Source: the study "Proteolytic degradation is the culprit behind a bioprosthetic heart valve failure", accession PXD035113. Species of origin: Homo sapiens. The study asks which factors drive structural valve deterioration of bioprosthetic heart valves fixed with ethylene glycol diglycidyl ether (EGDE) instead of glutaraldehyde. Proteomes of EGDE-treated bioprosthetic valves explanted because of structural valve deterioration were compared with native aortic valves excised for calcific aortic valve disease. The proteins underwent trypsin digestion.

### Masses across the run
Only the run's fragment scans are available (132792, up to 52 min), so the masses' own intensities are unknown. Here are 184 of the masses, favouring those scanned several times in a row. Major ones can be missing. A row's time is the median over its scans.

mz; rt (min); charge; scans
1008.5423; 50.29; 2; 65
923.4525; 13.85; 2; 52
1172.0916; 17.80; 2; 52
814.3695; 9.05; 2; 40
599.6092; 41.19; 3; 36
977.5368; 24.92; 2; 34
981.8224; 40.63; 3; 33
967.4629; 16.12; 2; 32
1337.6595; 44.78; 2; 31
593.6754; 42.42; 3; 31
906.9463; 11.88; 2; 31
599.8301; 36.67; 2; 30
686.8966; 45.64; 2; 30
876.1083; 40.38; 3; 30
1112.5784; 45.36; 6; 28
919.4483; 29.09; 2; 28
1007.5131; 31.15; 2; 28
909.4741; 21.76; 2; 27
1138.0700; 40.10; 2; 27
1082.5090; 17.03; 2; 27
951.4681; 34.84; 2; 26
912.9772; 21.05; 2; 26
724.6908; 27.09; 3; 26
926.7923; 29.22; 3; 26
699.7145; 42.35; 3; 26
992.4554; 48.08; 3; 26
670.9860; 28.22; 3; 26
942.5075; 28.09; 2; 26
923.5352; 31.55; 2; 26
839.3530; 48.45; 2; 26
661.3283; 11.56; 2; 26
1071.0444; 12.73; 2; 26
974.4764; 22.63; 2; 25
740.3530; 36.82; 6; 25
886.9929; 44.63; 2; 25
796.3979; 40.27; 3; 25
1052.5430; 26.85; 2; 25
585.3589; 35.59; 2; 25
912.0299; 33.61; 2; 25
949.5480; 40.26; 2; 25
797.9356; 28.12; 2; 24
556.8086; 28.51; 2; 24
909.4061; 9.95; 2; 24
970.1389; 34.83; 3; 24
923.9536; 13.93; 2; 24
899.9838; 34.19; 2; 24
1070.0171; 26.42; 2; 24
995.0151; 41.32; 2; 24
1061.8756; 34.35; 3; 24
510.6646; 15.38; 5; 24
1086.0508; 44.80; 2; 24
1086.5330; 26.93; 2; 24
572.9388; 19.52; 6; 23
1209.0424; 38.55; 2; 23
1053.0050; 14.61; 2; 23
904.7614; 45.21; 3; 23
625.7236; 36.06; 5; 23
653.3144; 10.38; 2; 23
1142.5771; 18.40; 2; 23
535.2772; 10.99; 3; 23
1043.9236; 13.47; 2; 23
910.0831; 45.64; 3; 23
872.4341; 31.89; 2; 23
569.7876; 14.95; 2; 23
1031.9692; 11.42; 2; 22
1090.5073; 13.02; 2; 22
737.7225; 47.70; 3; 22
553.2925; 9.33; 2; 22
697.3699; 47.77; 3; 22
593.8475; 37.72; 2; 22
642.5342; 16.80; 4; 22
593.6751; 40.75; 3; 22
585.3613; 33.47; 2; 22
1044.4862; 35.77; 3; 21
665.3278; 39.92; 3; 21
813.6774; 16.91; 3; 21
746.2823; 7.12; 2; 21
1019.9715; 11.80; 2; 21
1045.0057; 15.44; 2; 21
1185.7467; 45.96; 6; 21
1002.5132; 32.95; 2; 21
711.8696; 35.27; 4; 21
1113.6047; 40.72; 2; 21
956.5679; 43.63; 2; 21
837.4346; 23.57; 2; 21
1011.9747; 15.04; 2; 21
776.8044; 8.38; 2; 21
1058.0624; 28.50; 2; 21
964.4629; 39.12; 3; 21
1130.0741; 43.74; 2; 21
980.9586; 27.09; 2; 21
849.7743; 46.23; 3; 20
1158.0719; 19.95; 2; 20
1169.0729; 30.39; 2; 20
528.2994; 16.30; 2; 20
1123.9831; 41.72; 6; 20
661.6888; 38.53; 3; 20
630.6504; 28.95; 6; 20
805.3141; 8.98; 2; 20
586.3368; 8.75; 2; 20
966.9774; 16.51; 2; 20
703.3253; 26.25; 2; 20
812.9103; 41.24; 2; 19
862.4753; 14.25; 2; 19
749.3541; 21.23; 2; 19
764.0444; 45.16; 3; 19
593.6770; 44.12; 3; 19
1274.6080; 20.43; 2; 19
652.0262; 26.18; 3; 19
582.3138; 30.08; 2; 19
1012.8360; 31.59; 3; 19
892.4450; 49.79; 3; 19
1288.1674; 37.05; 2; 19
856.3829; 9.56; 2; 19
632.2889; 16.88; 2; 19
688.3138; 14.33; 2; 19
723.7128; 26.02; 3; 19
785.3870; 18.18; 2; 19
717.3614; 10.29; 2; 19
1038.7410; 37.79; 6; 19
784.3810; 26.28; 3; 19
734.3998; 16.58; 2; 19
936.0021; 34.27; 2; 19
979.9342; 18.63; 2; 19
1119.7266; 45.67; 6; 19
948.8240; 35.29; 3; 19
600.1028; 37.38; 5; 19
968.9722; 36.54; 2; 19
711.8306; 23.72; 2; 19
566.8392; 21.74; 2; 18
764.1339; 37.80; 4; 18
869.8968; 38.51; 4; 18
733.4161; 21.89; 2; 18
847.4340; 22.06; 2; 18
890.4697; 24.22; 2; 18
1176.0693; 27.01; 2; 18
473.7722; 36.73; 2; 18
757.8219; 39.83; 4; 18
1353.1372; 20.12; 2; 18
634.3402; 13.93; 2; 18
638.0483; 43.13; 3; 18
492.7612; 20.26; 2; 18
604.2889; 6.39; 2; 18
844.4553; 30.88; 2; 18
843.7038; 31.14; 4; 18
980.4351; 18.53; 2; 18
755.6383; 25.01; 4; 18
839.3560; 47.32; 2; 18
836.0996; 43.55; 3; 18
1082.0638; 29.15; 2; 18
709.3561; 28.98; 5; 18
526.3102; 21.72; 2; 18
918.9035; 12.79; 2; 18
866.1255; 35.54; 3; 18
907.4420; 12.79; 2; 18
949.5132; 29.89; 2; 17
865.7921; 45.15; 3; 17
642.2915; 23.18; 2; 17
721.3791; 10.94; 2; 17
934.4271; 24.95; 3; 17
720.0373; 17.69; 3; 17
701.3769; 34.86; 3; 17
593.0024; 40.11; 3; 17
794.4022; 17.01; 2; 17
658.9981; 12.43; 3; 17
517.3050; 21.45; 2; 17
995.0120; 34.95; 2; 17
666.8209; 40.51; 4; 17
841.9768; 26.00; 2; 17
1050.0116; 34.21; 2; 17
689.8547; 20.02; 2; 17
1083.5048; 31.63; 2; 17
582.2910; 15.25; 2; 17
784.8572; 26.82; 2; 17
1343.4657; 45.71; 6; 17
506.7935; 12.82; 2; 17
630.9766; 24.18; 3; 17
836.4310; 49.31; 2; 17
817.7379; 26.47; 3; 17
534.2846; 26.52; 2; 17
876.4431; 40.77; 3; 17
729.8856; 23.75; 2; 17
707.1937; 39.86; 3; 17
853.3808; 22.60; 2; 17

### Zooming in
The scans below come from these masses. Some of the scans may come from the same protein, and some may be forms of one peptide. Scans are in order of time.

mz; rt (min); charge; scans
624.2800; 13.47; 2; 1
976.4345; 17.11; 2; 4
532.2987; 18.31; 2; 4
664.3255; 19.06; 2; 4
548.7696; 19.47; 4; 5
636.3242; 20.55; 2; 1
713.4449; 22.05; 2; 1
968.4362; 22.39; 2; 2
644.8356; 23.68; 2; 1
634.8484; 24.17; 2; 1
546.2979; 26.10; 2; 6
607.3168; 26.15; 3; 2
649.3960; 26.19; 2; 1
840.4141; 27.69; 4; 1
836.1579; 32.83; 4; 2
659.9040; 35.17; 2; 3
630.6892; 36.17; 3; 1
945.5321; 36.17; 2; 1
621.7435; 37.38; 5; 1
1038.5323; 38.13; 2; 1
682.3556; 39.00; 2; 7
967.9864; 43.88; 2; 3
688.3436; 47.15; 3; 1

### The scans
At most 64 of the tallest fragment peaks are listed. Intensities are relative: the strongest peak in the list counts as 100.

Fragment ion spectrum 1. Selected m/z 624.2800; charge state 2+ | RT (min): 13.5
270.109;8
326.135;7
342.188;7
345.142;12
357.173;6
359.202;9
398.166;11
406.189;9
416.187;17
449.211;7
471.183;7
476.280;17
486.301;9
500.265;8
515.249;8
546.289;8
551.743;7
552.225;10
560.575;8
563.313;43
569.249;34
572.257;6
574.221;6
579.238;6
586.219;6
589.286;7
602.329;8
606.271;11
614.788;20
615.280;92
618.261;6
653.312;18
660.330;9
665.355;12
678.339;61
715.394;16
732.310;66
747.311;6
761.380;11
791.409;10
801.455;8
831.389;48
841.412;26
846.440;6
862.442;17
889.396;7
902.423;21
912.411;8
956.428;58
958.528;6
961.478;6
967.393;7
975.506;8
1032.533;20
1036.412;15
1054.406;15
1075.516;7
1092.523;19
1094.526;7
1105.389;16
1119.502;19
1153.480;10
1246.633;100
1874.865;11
Annotated peaks: 476.280 = y4, 563.313 = y5, 678.339 = y6, 956.428 = y8, 1119.502 = y9, 546.289 = y5-NH3, 660.330 = y6-H2O
Candidate: QYDYDSSTIR [confident, 99%]
Protein: Protein Niban 1 (NIBAN1, Q9BZQ8)

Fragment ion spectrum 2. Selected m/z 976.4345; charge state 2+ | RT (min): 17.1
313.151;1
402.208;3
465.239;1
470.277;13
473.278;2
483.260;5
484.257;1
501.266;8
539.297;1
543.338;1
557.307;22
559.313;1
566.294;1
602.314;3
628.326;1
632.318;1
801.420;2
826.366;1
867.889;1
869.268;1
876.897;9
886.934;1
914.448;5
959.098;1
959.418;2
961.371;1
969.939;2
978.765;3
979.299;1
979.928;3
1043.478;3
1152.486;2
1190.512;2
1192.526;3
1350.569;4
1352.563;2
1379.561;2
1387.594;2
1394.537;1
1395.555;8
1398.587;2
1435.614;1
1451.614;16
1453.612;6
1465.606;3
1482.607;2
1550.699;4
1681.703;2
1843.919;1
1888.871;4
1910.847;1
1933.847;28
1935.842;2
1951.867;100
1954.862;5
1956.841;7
Annotated peaks: 470.277 = y4, 557.307 = y5, 914.448 = y8, 1043.478 = y9, 1190.512 = y10, 1350.569 = y11, 1451.614 = y12, 1550.699 = y13, 826.366 = y14 2+, 876.897 = y15 2+, 402.208 = b4, 501.266 = b5, 602.314 = b6, 1152.486 = b10, 1395.555 = b12, 1482.607 = b13, 539.297 = y5-H2O, 867.889 = y15-H2O 2+, 483.260 = b5-H2O, 1465.606 = b13-NH3, 473.278 = a5, 1951.867 = precursor
Candidate: AQTTVTC[Carbamidomethyl]M[Oxidation]ENGWSPTPR [confident, 99%]
Protein: Complement factor H (CFH, P08603)

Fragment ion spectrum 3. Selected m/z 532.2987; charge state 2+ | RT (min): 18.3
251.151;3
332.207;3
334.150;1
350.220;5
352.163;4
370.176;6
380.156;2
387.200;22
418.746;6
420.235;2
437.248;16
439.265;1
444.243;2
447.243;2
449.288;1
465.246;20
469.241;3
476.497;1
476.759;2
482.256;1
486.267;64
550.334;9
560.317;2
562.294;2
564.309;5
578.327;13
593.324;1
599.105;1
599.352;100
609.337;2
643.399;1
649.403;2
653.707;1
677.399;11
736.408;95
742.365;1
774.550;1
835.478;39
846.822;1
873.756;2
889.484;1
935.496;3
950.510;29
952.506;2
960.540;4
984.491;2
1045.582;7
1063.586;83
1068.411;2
Annotated peaks: 387.200 = y3, 486.267 = y4, 599.352 = y5, 736.408 = y6, 835.478 = y7, 950.510 = y8, 465.246 = b4, 578.327 = b5, 677.399 = b6, 889.484 = b8, 370.176 = y3-NH3, 469.241 = y4-NH3, 560.317 = b5-H2O, 437.248 = a4, 550.334 = a5, 649.403 = a6, 1063.586 = precursor, 251.151 = int HL, 350.220 = int VHL, 352.163 = int DVH, 449.288 = int VHLV
Candidate: IDVHLVPDR [confident, 99%]
Protein: Complement factor H (CFH, P08603)

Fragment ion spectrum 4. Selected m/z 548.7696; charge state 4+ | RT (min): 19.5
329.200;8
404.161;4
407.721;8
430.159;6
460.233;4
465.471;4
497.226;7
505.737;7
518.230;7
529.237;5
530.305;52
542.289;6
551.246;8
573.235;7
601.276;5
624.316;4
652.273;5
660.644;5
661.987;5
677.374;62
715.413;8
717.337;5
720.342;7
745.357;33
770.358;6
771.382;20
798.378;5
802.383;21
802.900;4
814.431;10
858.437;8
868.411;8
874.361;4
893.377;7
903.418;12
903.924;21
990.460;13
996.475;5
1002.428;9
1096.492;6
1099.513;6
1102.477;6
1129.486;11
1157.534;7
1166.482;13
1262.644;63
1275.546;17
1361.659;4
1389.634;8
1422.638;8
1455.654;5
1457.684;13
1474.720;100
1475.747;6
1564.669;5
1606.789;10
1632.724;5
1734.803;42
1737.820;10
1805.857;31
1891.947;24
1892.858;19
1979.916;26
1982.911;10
Annotated peaks: 530.305 = y5, 677.374 = y6, 814.431 = y7, 407.721 = y7 2+, 1262.644 = y10, 1474.720 = y12, 802.383 = y13 2+, 1734.803 = y14, 1805.857 = y15, 903.418 = y15 2+, 1892.858 = y16, 1979.916 = y17, 990.460 = y17 2+, 660.644 = y17 3+, 1457.684 = y12-NH3, 903.924 = y15 2+ isotope
Candidate: IVSSAMEPDREYHFGQAVR [confident, 99%]
Protein: Complement factor H (CFH, P08603)

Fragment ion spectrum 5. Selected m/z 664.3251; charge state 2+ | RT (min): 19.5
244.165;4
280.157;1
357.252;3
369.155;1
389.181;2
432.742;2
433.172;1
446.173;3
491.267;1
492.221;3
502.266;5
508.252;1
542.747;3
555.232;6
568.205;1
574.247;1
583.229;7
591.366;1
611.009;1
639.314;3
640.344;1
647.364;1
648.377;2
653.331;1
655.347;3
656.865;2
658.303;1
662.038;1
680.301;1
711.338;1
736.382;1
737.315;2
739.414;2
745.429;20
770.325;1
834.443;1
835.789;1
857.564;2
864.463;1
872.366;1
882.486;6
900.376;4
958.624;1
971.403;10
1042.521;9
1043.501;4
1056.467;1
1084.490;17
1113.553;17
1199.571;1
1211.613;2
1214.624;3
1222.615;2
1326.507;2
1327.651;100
Annotated peaks: 244.165 = y2, 357.252 = y3, 648.377 = y6, 745.429 = y7, 882.486 = y8, 1042.521 = y9, 1113.553 = y10, 446.173 = b4, 583.229 = b5, 737.315 = b7, 369.155 = b7 2+, 900.376 = b8, 971.403 = b9, 1084.490 = b10, 542.747 = b10 2+, 555.232 = a5, 1327.651 = precursor, 389.181 = int PGYA, 502.266 = int PGYAL
Candidate: DVAC[Carbamidomethyl]HPGYALPK [confident, 99%]
Protein: Complement factor H (CFH, P08603)

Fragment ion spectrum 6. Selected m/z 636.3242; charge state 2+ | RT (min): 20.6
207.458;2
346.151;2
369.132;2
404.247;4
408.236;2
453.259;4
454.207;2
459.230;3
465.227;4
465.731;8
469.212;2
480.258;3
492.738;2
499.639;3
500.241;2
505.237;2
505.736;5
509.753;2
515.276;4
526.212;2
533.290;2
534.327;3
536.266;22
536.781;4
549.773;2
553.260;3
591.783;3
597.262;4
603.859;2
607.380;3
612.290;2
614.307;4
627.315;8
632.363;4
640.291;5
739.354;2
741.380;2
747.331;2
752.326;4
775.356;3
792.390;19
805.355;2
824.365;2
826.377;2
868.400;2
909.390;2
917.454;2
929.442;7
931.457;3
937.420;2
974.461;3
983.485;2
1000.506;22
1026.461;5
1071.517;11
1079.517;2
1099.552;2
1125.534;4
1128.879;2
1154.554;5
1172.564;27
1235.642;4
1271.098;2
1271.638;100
Annotated peaks: 404.247 = y4, 533.290 = y5, 632.363 = y6, 792.390 = y7, 929.442 = y8, 465.227 = y8 2+, 1000.506 = y9, 1071.517 = y10, 536.266 = y10 2+, 1172.564 = y11, 480.258 = b5, 640.291 = b6, 739.354 = b7, 868.400 = b8, 1026.461 = b10, 1125.534 = b11, 515.276 = y5-H2O, 775.356 = y7-NH3, 1154.554 = y11-H2O, 612.290 = a6, 627.315 = precursor-H2O 2+, 1271.638 = precursor, 369.132 = int AHC[Carbamidomethyl]
Candidate: VTAAHC[Carbamidomethyl]VETGVK [confident, 99%]
Protein: Coagulation factor IX (F9, P00740)

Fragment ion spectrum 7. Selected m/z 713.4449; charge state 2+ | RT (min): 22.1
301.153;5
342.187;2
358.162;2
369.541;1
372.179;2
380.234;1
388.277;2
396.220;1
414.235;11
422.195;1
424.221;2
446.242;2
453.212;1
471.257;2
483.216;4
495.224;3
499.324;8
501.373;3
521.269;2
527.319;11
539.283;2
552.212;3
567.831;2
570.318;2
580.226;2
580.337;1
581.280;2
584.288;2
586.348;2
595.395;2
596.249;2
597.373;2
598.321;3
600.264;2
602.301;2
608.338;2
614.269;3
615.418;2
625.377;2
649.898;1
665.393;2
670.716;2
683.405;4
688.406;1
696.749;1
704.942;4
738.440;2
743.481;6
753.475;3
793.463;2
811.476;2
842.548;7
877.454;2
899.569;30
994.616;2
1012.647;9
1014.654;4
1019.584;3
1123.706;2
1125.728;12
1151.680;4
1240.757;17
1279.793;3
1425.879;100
Annotated peaks: 501.373 = y4, 615.418 = y5, 743.481 = y6, 842.548 = y7, 899.569 = y8, 1012.647 = y9, 1125.728 = y10, 1240.757 = y11, 301.153 = b3, 414.235 = b4, 527.319 = b5, 683.405 = b7, 811.476 = b8, 1151.680 = b11, 1279.793 = b12, 396.220 = b4-H2O, 665.393 = b7-H2O, 793.463 = b8-H2O, 567.831 = b11-NH3 2+, 499.324 = a5, 704.942 = precursor-NH3 2+, 1425.879 = precursor
Candidate: GKDLIGVQNLLKK [confident, 99%]
Protein: Spectrin alpha chain, non-erythrocytic 1 (SPTAN1, Q13813)

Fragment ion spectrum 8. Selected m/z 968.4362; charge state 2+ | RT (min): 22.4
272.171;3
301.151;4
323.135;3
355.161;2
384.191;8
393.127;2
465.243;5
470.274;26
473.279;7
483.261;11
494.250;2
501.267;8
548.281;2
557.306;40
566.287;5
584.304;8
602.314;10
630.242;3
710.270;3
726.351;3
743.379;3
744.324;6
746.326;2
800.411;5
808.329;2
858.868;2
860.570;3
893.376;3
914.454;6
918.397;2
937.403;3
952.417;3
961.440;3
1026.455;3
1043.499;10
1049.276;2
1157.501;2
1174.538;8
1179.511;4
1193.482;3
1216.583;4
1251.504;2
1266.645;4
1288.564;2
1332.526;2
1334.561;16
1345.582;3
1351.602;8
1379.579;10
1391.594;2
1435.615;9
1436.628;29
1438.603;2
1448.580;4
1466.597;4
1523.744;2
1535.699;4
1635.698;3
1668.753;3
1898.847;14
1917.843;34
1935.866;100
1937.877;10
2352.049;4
Compared with scan 2, the neutral mass is about 16.00 Da lighter. The peaks in common include that scan's b5, b6, y4, y5, y8 and y9. Shifted by that mass: scan 2's b12 to 1379.579, b13 to 1466.597, y10 to 1174.538, y11 to 1334.561, y12 to 1435.615.
Annotated peaks: 272.171 = y2, 470.274 = y4, 557.306 = y5, 743.379 = y6, 800.411 = y7, 914.454 = y8, 1043.499 = y9, 1174.538 = y10, 1334.561 = y11, 1435.615 = y12, 1635.698 = y14, 301.151 = b3, 501.267 = b5, 602.314 = b6, 893.376 = b8, 1193.482 = b11, 1379.579 = b12, 1466.597 = b13, 726.351 = y6-NH3, 1026.455 = y9-NH3, 1157.501 = y10-NH3, 384.191 = b4-H2O, 483.261 = b5-H2O, 584.304 = b6-H2O, 744.324 = b7-H2O, 1448.580 = b13-H2O, 1438.603 = a13, 1935.866 = precursor, 393.127 = int TC[Carbamidomethyl]M
Candidate: AQTTVTC[Carbamidomethyl]MENGWSPTPR [confident, 99%]
Protein: Complement factor H (CFH, P08603)

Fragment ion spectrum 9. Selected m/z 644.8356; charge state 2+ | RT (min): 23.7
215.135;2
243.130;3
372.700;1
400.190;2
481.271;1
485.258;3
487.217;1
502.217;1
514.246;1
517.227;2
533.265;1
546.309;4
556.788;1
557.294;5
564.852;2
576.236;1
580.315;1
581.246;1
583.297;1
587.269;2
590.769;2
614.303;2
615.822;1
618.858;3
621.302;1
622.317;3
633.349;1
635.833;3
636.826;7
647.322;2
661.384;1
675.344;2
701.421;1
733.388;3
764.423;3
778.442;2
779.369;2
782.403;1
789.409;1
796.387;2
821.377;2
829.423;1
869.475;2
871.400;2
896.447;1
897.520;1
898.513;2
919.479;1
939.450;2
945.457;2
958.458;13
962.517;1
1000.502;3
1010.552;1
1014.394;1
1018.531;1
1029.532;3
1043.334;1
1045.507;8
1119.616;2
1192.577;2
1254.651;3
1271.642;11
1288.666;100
Annotated peaks: 557.294 = y5, 580.315 = y9 2+, 243.130 = b2, 546.309 = b4, 829.423 = b6, 1045.507 = b8, 1029.532 = y8-NH3, 514.246 = b8-H2O 2+, 215.135 = a2, 635.833 = precursor-H2O 2+, 1288.666 = precursor
Candidate: EIFRWPESPK [probable, 90%]
Protein: Immunoglobulin delta heavy chain (P0DOX3) (or a close relative)

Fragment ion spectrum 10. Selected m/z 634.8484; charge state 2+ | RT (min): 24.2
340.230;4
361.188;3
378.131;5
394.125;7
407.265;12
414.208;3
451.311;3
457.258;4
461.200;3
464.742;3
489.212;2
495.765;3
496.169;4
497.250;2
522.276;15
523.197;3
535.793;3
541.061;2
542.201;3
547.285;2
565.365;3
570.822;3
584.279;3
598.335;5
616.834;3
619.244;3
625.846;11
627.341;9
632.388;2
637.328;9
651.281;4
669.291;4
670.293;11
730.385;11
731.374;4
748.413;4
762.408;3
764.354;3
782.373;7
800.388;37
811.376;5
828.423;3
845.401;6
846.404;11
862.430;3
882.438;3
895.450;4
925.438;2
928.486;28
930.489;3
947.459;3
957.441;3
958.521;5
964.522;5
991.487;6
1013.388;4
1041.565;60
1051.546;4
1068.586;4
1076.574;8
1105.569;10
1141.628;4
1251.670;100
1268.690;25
Annotated peaks: 407.265 = y3, 637.328 = y5, 800.388 = y6, 928.486 = y7, 464.742 = y7 2+, 1041.565 = y8, 570.822 = y9 2+, 632.388 = b5, 862.430 = b7, 782.373 = y6-H2O, 451.311 = b4-H2O, 730.385 = b6-NH3, 845.401 = b7-NH3, 991.487 = b8-H2O, 1105.569 = b9-NH3, 625.846 = precursor-H2O 2+, 1268.690 = precursor, 378.131 = int DDF, 394.125 = int YDD
Candidate: QVLKYDDFLK [confident, 99%]
Protein: Rho GTPase-activating protein 1 (ARHGAP1, Q07960)

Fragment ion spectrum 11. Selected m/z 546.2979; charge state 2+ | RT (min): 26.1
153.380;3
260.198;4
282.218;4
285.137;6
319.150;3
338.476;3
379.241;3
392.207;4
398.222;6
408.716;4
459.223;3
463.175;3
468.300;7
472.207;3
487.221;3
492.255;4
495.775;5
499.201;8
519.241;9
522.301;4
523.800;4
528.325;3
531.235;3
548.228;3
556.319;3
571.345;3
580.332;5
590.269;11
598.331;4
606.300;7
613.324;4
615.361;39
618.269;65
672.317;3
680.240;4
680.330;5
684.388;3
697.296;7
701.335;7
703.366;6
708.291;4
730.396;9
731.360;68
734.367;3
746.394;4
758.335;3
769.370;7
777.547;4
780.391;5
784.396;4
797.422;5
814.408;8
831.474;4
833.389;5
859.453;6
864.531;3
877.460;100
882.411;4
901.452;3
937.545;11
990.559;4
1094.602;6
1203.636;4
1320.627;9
Annotated peaks: 260.198 = y2, 468.300 = y4, 615.361 = y5, 730.396 = y6, 877.460 = y7, 990.559 = y8, 495.775 = y8 2+, 598.331 = y5-NH3, 859.453 = y7-H2O, 459.223 = b4-H2O, 606.300 = b5-H2O
Candidate: TIFDFHAIK [confident, 99%]
Protein: Phosphoglucomutase-like protein 5 (PGM5, Q15124)

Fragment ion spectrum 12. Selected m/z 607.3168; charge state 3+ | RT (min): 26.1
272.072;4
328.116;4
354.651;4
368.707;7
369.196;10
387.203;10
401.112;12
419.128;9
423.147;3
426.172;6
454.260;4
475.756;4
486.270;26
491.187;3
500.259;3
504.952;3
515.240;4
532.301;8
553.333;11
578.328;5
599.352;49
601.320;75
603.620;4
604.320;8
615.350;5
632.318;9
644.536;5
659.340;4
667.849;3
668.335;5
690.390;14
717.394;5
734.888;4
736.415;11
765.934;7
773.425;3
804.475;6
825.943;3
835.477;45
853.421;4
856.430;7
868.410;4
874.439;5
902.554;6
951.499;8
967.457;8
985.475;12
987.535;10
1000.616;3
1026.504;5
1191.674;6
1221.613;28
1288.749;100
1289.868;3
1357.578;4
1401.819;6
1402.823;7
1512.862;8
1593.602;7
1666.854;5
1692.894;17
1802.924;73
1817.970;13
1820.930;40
Relative to scan 3, this peptide measures about 756.35 Da heavier. Shared peaks include scan 3's y3, y4, y5, y6 and y7. Shifted by that mass: scan 3's b4 to 1221.613 (b10 here).
Annotated peaks: 387.203 = y3, 486.270 = y4, 599.352 = y5, 736.415 = y6, 368.707 = y6 2+, 835.477 = y7, 475.756 = y8 2+, 532.301 = y9 2+, 1191.674 = y10, 1288.749 = y11, 1401.819 = y12, 765.934 = y13 2+, 419.128 = b3, 985.475 = b8, 1221.613 = b10, 667.849 = b11 2+, 717.394 = b12 2+, 369.196 = y3-H2O, 1512.862 = y13-H2O, 272.072 = b2-H2O, 401.112 = b3-H2O, 853.421 = b7-NH3, 967.457 = b8-H2O, 659.340 = b11-NH3 2+, 601.320 = precursor-H2O 3+, 1402.823 = y12 isotope
Candidate: EC[Carbamidomethyl]ELPKIDVHLVPDR [confident, 99%]
Protein: Complement factor H (CFH, P08603)

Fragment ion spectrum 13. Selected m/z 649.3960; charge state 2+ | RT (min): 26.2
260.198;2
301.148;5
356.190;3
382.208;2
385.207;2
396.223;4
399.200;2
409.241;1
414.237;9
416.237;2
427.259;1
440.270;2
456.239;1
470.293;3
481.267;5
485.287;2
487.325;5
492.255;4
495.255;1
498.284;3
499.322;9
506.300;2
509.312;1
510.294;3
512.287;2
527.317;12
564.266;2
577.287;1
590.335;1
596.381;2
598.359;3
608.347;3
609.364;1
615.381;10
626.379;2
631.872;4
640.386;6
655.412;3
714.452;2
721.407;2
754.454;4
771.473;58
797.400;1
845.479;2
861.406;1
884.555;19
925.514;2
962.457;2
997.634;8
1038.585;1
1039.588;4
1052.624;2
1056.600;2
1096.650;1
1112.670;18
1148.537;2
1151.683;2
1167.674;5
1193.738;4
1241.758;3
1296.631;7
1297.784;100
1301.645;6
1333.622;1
Compared with scan 7, the neutral mass is about 128.10 Da lighter. Recurring here: that scan's b3, b4, b5 and b11. Moved by the same mass: that scan's y5 to 487.325 (y4 here), y6 to 615.381 (y5 here), y7 to 714.452 (y6 here), y8 to 771.473 (y7 here), y9 to 884.555 (y8 here).
Annotated peaks: 260.198 = y2, 487.325 = y4, 615.381 = y5, 714.452 = y6, 771.473 = y7, 884.555 = y8, 997.634 = y9, 499.322 = y9 2+, 1112.670 = y10, 301.148 = b3, 414.237 = b4, 527.317 = b5, 925.514 = b9, 1038.585 = b10, 1151.683 = b11, 470.293 = y4-NH3, 598.359 = y5-NH3, 754.454 = y7-NH3, 396.223 = b4-H2O, 509.312 = b5-H2O, 510.294 = b5-NH3, 640.386 = precursor-H2O 2+, 1297.784 = precursor, 399.200 = int GVQN
Candidate: GKDLIGVQNLLK [confident, 99%]
Protein: Spectrin alpha chain, non-erythrocytic 1 (SPTAN1, Q13813)

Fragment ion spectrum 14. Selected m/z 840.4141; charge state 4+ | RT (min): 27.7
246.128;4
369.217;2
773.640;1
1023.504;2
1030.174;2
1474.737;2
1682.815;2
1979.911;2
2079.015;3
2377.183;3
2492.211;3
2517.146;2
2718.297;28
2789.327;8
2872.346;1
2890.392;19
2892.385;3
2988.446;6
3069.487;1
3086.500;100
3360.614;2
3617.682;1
Annotated peaks: 1474.737 = y12, 1979.911 = y17, 2377.183 = y21, 2988.446 = y27, 2872.346 = y26-NH3, 2079.015 = b20-H2O, 246.128 = a2
Candidate: C[Carbamidomethyl]LPVTAPENGKIVSSAMEPDREYHFGQAVR [possible, 60%] or anything else [possible, 40%]
Protein: Complement factor H (CFH, P08603), if the peptide is right

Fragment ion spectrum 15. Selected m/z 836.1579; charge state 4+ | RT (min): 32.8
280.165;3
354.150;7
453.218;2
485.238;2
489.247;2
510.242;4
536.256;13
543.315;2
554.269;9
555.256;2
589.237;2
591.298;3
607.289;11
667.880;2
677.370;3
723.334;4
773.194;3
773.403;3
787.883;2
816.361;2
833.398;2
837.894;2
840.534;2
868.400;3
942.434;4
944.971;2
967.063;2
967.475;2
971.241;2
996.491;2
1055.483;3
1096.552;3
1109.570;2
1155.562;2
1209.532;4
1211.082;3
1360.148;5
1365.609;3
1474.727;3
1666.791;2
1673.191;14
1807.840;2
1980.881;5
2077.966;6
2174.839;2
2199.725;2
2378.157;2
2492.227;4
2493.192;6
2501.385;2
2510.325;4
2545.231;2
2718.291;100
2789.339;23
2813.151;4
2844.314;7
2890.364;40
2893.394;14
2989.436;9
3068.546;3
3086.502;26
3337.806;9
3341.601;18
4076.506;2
Annotated peaks: 677.370 = y6, 489.247 = y8 2+, 1474.727 = y12, 1096.552 = y19 2+, 354.150 = b3, 453.218 = b4, 554.269 = b5, 3068.546 = y28-NH3, 536.256 = b5-H2O, 607.289 = b6-H2O, 833.398 = b8-H2O, 3341.601 = precursor
Candidate: C[Pyro-carbamidomethyl]LPVTAPENGKIVSSAMEPDREYHFGQAVR [possible, 40%] or anything else [possible, 60%]
Protein: Complement factor H (CFH, P08603), if the peptide is right

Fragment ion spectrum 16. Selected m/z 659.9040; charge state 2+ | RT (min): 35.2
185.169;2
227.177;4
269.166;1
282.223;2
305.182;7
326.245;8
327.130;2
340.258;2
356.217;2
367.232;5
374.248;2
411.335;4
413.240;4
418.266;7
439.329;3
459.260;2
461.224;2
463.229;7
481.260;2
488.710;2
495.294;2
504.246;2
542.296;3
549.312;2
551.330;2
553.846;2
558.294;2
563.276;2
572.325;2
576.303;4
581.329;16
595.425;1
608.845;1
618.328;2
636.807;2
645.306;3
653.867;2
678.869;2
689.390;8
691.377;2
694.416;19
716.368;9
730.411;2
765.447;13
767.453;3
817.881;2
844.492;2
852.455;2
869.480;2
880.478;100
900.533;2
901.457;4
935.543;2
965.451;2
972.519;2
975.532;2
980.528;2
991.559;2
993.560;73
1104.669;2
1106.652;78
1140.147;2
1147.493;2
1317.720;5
Annotated peaks: 880.478 = y7, 993.560 = y8, 1106.652 = y9, 326.245 = b3, 439.329 = b4, 340.258 = int LLL
Candidate: VLLLTTEVFRK [unlikely, 30%] or anything else [likely, 70%]
Protein: Angiopoietin-related protein 5 (ANGPTL5, Q86XS5), if the peptide is right

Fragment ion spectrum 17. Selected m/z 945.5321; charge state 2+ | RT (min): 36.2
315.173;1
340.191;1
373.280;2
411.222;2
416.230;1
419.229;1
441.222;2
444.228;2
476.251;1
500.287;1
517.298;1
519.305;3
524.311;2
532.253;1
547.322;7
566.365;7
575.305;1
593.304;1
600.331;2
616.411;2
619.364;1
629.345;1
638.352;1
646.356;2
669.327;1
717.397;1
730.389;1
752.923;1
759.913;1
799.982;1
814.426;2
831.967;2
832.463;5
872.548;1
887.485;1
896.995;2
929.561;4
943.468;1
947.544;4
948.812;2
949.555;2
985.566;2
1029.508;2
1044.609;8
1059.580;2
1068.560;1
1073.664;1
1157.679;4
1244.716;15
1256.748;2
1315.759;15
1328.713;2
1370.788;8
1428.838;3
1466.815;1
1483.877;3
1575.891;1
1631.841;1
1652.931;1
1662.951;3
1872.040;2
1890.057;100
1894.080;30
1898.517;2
Annotated peaks: 373.280 = y3, 872.548 = y7, 929.561 = y8, 1044.609 = y9, 1157.679 = y10, 1244.716 = y11, 1315.759 = y12, 1428.838 = y13, 1575.891 = y14, 1662.951 = y15, 831.967 = y15 2+, 646.356 = b6, 887.485 = y16-NH3 2+, 444.228 = b4-H2O, 1890.057 = precursor, 419.229 = int SFLA, 476.251 = int QSFL
Candidate: VQSFLASLDGEKLELLK [confident, 99%]
Protein: Protein NOXP20 (FAM114A1, Q8IWE2)

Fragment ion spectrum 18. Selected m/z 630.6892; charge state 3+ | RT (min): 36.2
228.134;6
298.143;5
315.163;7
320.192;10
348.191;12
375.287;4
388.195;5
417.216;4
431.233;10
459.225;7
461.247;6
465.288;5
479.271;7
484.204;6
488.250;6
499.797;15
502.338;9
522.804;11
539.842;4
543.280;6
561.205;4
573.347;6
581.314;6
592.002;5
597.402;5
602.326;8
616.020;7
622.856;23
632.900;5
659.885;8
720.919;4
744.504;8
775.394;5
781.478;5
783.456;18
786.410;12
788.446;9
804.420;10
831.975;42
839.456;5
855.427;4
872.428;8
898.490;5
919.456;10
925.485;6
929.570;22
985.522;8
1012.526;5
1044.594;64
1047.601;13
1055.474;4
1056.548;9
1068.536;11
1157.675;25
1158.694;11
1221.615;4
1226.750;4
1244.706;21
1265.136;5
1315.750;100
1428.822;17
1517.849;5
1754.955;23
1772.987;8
The same neutral mass as scan 17, in a different charge state and at about the same time. Recurring here: scan 17's y8, y9, y10, y11, y12, y13 and y15 2+.
Annotated peaks: 929.570 = y8, 465.288 = y8 2+, 1044.594 = y9, 522.804 = y9 2+, 1157.675 = y10, 1244.706 = y11, 622.856 = y11 2+, 1315.750 = y12, 1428.822 = y13, 788.446 = y14 2+, 831.975 = y15 2+, 228.134 = b2, 315.163 = b3, 597.402 = y5-H2O, 1772.987 = y16-H2O, 298.143 = b3-NH3, 348.191 = int SFL
Candidate: VQSFLASLDGEKLELLK [confident, 99%]
Protein: Protein NOXP20 (FAM114A1, Q8IWE2)

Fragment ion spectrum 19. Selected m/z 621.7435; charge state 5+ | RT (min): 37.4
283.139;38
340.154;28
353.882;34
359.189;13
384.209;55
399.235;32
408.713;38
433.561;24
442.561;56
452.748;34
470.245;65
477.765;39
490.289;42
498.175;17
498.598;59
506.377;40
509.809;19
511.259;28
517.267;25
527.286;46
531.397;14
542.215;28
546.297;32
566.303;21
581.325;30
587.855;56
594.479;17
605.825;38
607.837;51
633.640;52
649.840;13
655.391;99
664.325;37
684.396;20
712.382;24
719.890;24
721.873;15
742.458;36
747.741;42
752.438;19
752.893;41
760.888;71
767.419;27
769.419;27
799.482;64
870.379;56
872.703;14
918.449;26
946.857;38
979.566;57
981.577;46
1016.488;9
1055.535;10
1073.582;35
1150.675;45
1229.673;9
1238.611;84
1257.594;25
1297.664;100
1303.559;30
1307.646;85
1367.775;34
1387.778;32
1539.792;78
Annotated peaks: 517.267 = y4, 767.419 = y6, 384.209 = y6 2+, 979.566 = y8, 490.289 = y8 2+, 1367.775 = y12, 684.396 = y12 2+, 399.235 = b3, 527.286 = b4, 655.391 = b5, 752.438 = b6, 1238.611 = b10, 442.561 = b11 3+, 1539.792 = b13, 546.297 = b14 3+, 1307.646 = b11-H2O
Candidate: RELQKPDSFHSLTPTFAAVLVHIDNLR [probable, 90%]
Protein: GDH/6PGL endoplasmic bifunctional protein (H6PD, O95479)

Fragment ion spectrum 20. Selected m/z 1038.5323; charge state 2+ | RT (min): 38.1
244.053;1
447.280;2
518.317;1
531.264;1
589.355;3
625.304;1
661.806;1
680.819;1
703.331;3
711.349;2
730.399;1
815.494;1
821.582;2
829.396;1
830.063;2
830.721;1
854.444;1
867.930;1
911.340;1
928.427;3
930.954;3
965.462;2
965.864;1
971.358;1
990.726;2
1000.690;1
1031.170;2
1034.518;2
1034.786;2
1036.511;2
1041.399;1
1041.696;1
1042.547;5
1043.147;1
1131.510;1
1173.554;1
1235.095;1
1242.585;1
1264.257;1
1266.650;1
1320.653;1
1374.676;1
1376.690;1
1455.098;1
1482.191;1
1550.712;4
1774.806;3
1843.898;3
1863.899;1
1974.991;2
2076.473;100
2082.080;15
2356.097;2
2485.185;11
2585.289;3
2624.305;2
Annotated peaks: none made
Candidate: no peptide assigned

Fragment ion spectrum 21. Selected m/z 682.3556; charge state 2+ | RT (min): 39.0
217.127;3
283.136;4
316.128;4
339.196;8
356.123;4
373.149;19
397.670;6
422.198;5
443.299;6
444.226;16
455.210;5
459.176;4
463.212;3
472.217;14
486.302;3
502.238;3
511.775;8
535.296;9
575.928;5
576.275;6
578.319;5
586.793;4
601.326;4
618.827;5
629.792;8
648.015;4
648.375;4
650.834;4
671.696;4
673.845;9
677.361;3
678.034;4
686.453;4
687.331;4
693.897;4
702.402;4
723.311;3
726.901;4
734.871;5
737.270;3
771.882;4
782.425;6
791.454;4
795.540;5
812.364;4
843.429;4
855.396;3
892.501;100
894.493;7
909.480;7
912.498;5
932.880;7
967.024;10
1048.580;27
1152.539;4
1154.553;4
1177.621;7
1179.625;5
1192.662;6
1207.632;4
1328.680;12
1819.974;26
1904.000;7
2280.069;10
Annotated peaks: 535.296 = y5, 648.375 = y6, 892.501 = y8, 1048.580 = y10, 1177.621 = y11, 316.128 = b2, 373.149 = b3, 472.217 = b4, 673.845 = precursor-NH3 2+
Candidate: WEGVPFILMSGK [confident, 99%]
Protein: GDH/6PGL endoplasmic bifunctional protein (H6PD, O95479)

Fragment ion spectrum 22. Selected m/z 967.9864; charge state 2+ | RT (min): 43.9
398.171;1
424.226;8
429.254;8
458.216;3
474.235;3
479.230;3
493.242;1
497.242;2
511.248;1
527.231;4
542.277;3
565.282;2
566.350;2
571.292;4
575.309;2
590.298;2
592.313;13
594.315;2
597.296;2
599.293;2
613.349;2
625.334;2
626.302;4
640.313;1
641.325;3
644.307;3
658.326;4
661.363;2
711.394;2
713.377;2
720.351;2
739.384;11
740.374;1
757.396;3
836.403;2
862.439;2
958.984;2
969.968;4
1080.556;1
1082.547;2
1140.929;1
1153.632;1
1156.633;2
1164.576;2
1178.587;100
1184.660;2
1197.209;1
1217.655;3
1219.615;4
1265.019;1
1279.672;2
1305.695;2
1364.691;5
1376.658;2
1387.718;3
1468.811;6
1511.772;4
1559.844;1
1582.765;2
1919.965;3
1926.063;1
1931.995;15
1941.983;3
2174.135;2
Annotated peaks: 1178.587 = y10, 1364.691 = y12, 1511.772 = y13, 424.226 = b3, 571.292 = b4, 658.326 = b5, 757.396 = b6, 640.313 = b5-H2O, 739.384 = b6-H2O, 1080.556 = b9-H2O, 958.984 = precursor-H2O 2+, 398.171 = int YFS, 479.230 = int PFAY, 497.242 = int YFSV
Candidate: IFYFSVPPFAYEDIAR [probable, 90%]
Protein: GDH/6PGL endoplasmic bifunctional protein (H6PD, O95479)

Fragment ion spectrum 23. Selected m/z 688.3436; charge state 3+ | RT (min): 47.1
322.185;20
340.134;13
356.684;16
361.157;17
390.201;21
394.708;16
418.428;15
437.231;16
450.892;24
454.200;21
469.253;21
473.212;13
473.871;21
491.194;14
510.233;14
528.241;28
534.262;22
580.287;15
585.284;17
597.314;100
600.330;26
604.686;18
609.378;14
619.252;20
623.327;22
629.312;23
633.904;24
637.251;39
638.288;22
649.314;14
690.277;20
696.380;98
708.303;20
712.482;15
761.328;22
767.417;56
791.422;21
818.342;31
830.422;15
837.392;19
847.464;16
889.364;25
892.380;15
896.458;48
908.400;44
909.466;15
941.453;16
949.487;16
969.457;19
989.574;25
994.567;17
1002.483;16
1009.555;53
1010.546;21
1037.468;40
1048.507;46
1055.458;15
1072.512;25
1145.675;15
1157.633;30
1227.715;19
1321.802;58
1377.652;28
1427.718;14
Annotated peaks: 322.185 = y2, 469.253 = y3, 597.314 = y4, 696.380 = y5, 767.417 = y6, 896.458 = y7, 1009.555 = y8, 361.157 = b3, 708.303 = b6, 580.287 = y4-NH3, 491.194 = b4-NH3, 619.252 = b5-H2O, 818.342 = b7-H2O, 390.201 = int FLE
Candidate: QMTFEAQAFLEAVQFFR [confident, 99%]
Protein: Protein Niban 1 (NIBAN1, Q9BZQ8)

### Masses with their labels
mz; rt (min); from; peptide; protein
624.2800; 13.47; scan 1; QYDYDSSTIR; NIBAN1
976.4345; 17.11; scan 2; AQTTVTC[Carbamidomethyl]M[Oxidation]ENGWSPTPR; CFH
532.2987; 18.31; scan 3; IDVHLVPDR; CFH
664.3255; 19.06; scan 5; DVAC[Carbamidomethyl]HPGYALPK; CFH
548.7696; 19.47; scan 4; IVSSAMEPDREYHFGQAVR; CFH
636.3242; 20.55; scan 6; VTAAHC[Carbamidomethyl]VETGVK; F9
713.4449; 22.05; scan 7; GKDLIGVQNLLKK; SPTAN1
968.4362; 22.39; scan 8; AQTTVTC[Carbamidomethyl]MENGWSPTPR; CFH
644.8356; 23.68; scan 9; EIFRWPESPK; Immunoglobulin delta heavy chain (P0DOX3) (or a close relative)
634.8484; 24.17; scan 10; QVLKYDDFLK; ARHGAP1
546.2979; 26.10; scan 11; TIFDFHAIK; PGM5
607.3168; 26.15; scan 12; EC[Carbamidomethyl]ELPKIDVHLVPDR; CFH
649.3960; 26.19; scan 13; GKDLIGVQNLLK; SPTAN1
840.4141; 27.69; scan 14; C[Carbamidomethyl]LPVTAPENGKIVSSAMEPDREYHFGQAVR (uncertain); CFH, if the peptide is right
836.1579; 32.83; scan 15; C[Pyro-carbamidomethyl]LPVTAPENGKIVSSAMEPDREYHFGQAVR (only a guess); CFH, if the peptide is right
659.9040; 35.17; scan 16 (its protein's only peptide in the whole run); VLLLTTEVFRK (only a guess); ANGPTL5, if the peptide is right (rests on one peptide)
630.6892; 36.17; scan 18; VQSFLASLDGEKLELLK; FAM114A1
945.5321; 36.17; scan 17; VQSFLASLDGEKLELLK; FAM114A1
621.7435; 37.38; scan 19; RELQKPDSFHSLTPTFAAVLVHIDNLR; H6PD
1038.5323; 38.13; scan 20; unlabelled; -
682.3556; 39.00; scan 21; WEGVPFILMSGK; H6PD
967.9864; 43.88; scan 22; IFYFSVPPFAYEDIAR; H6PD
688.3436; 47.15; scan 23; QMTFEAQAFLEAVQFFR; NIBAN1

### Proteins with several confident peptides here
- Scans 1 and 23: 2 peptides of Protein Niban 1 (NIBAN1, Q9BZQ8). These scans cover residues 205-221 and 483-492 of its 928 residues.
- Scans 2, 3, 4, 5, 8 and 12: 5 peptides of Complement factor H (CFH, P08603). These scans cover residues 157-175, 413-441 and 568-582 of its 1231 residues. Scans 14 and 15 may belong here too.
- Scans 7 and 13: 2 peptides of Spectrin alpha chain, non-erythrocytic 1 (SPTAN1, Q13813). These scans cover residues 813-825 of its 2472 residues.
- Scans 19, 21 and 22: 3 peptides of GDH/6PGL endoplasmic bifunctional protein (H6PD, O95479). These scans cover residues 139-154 and 322-360 of its 791 residues.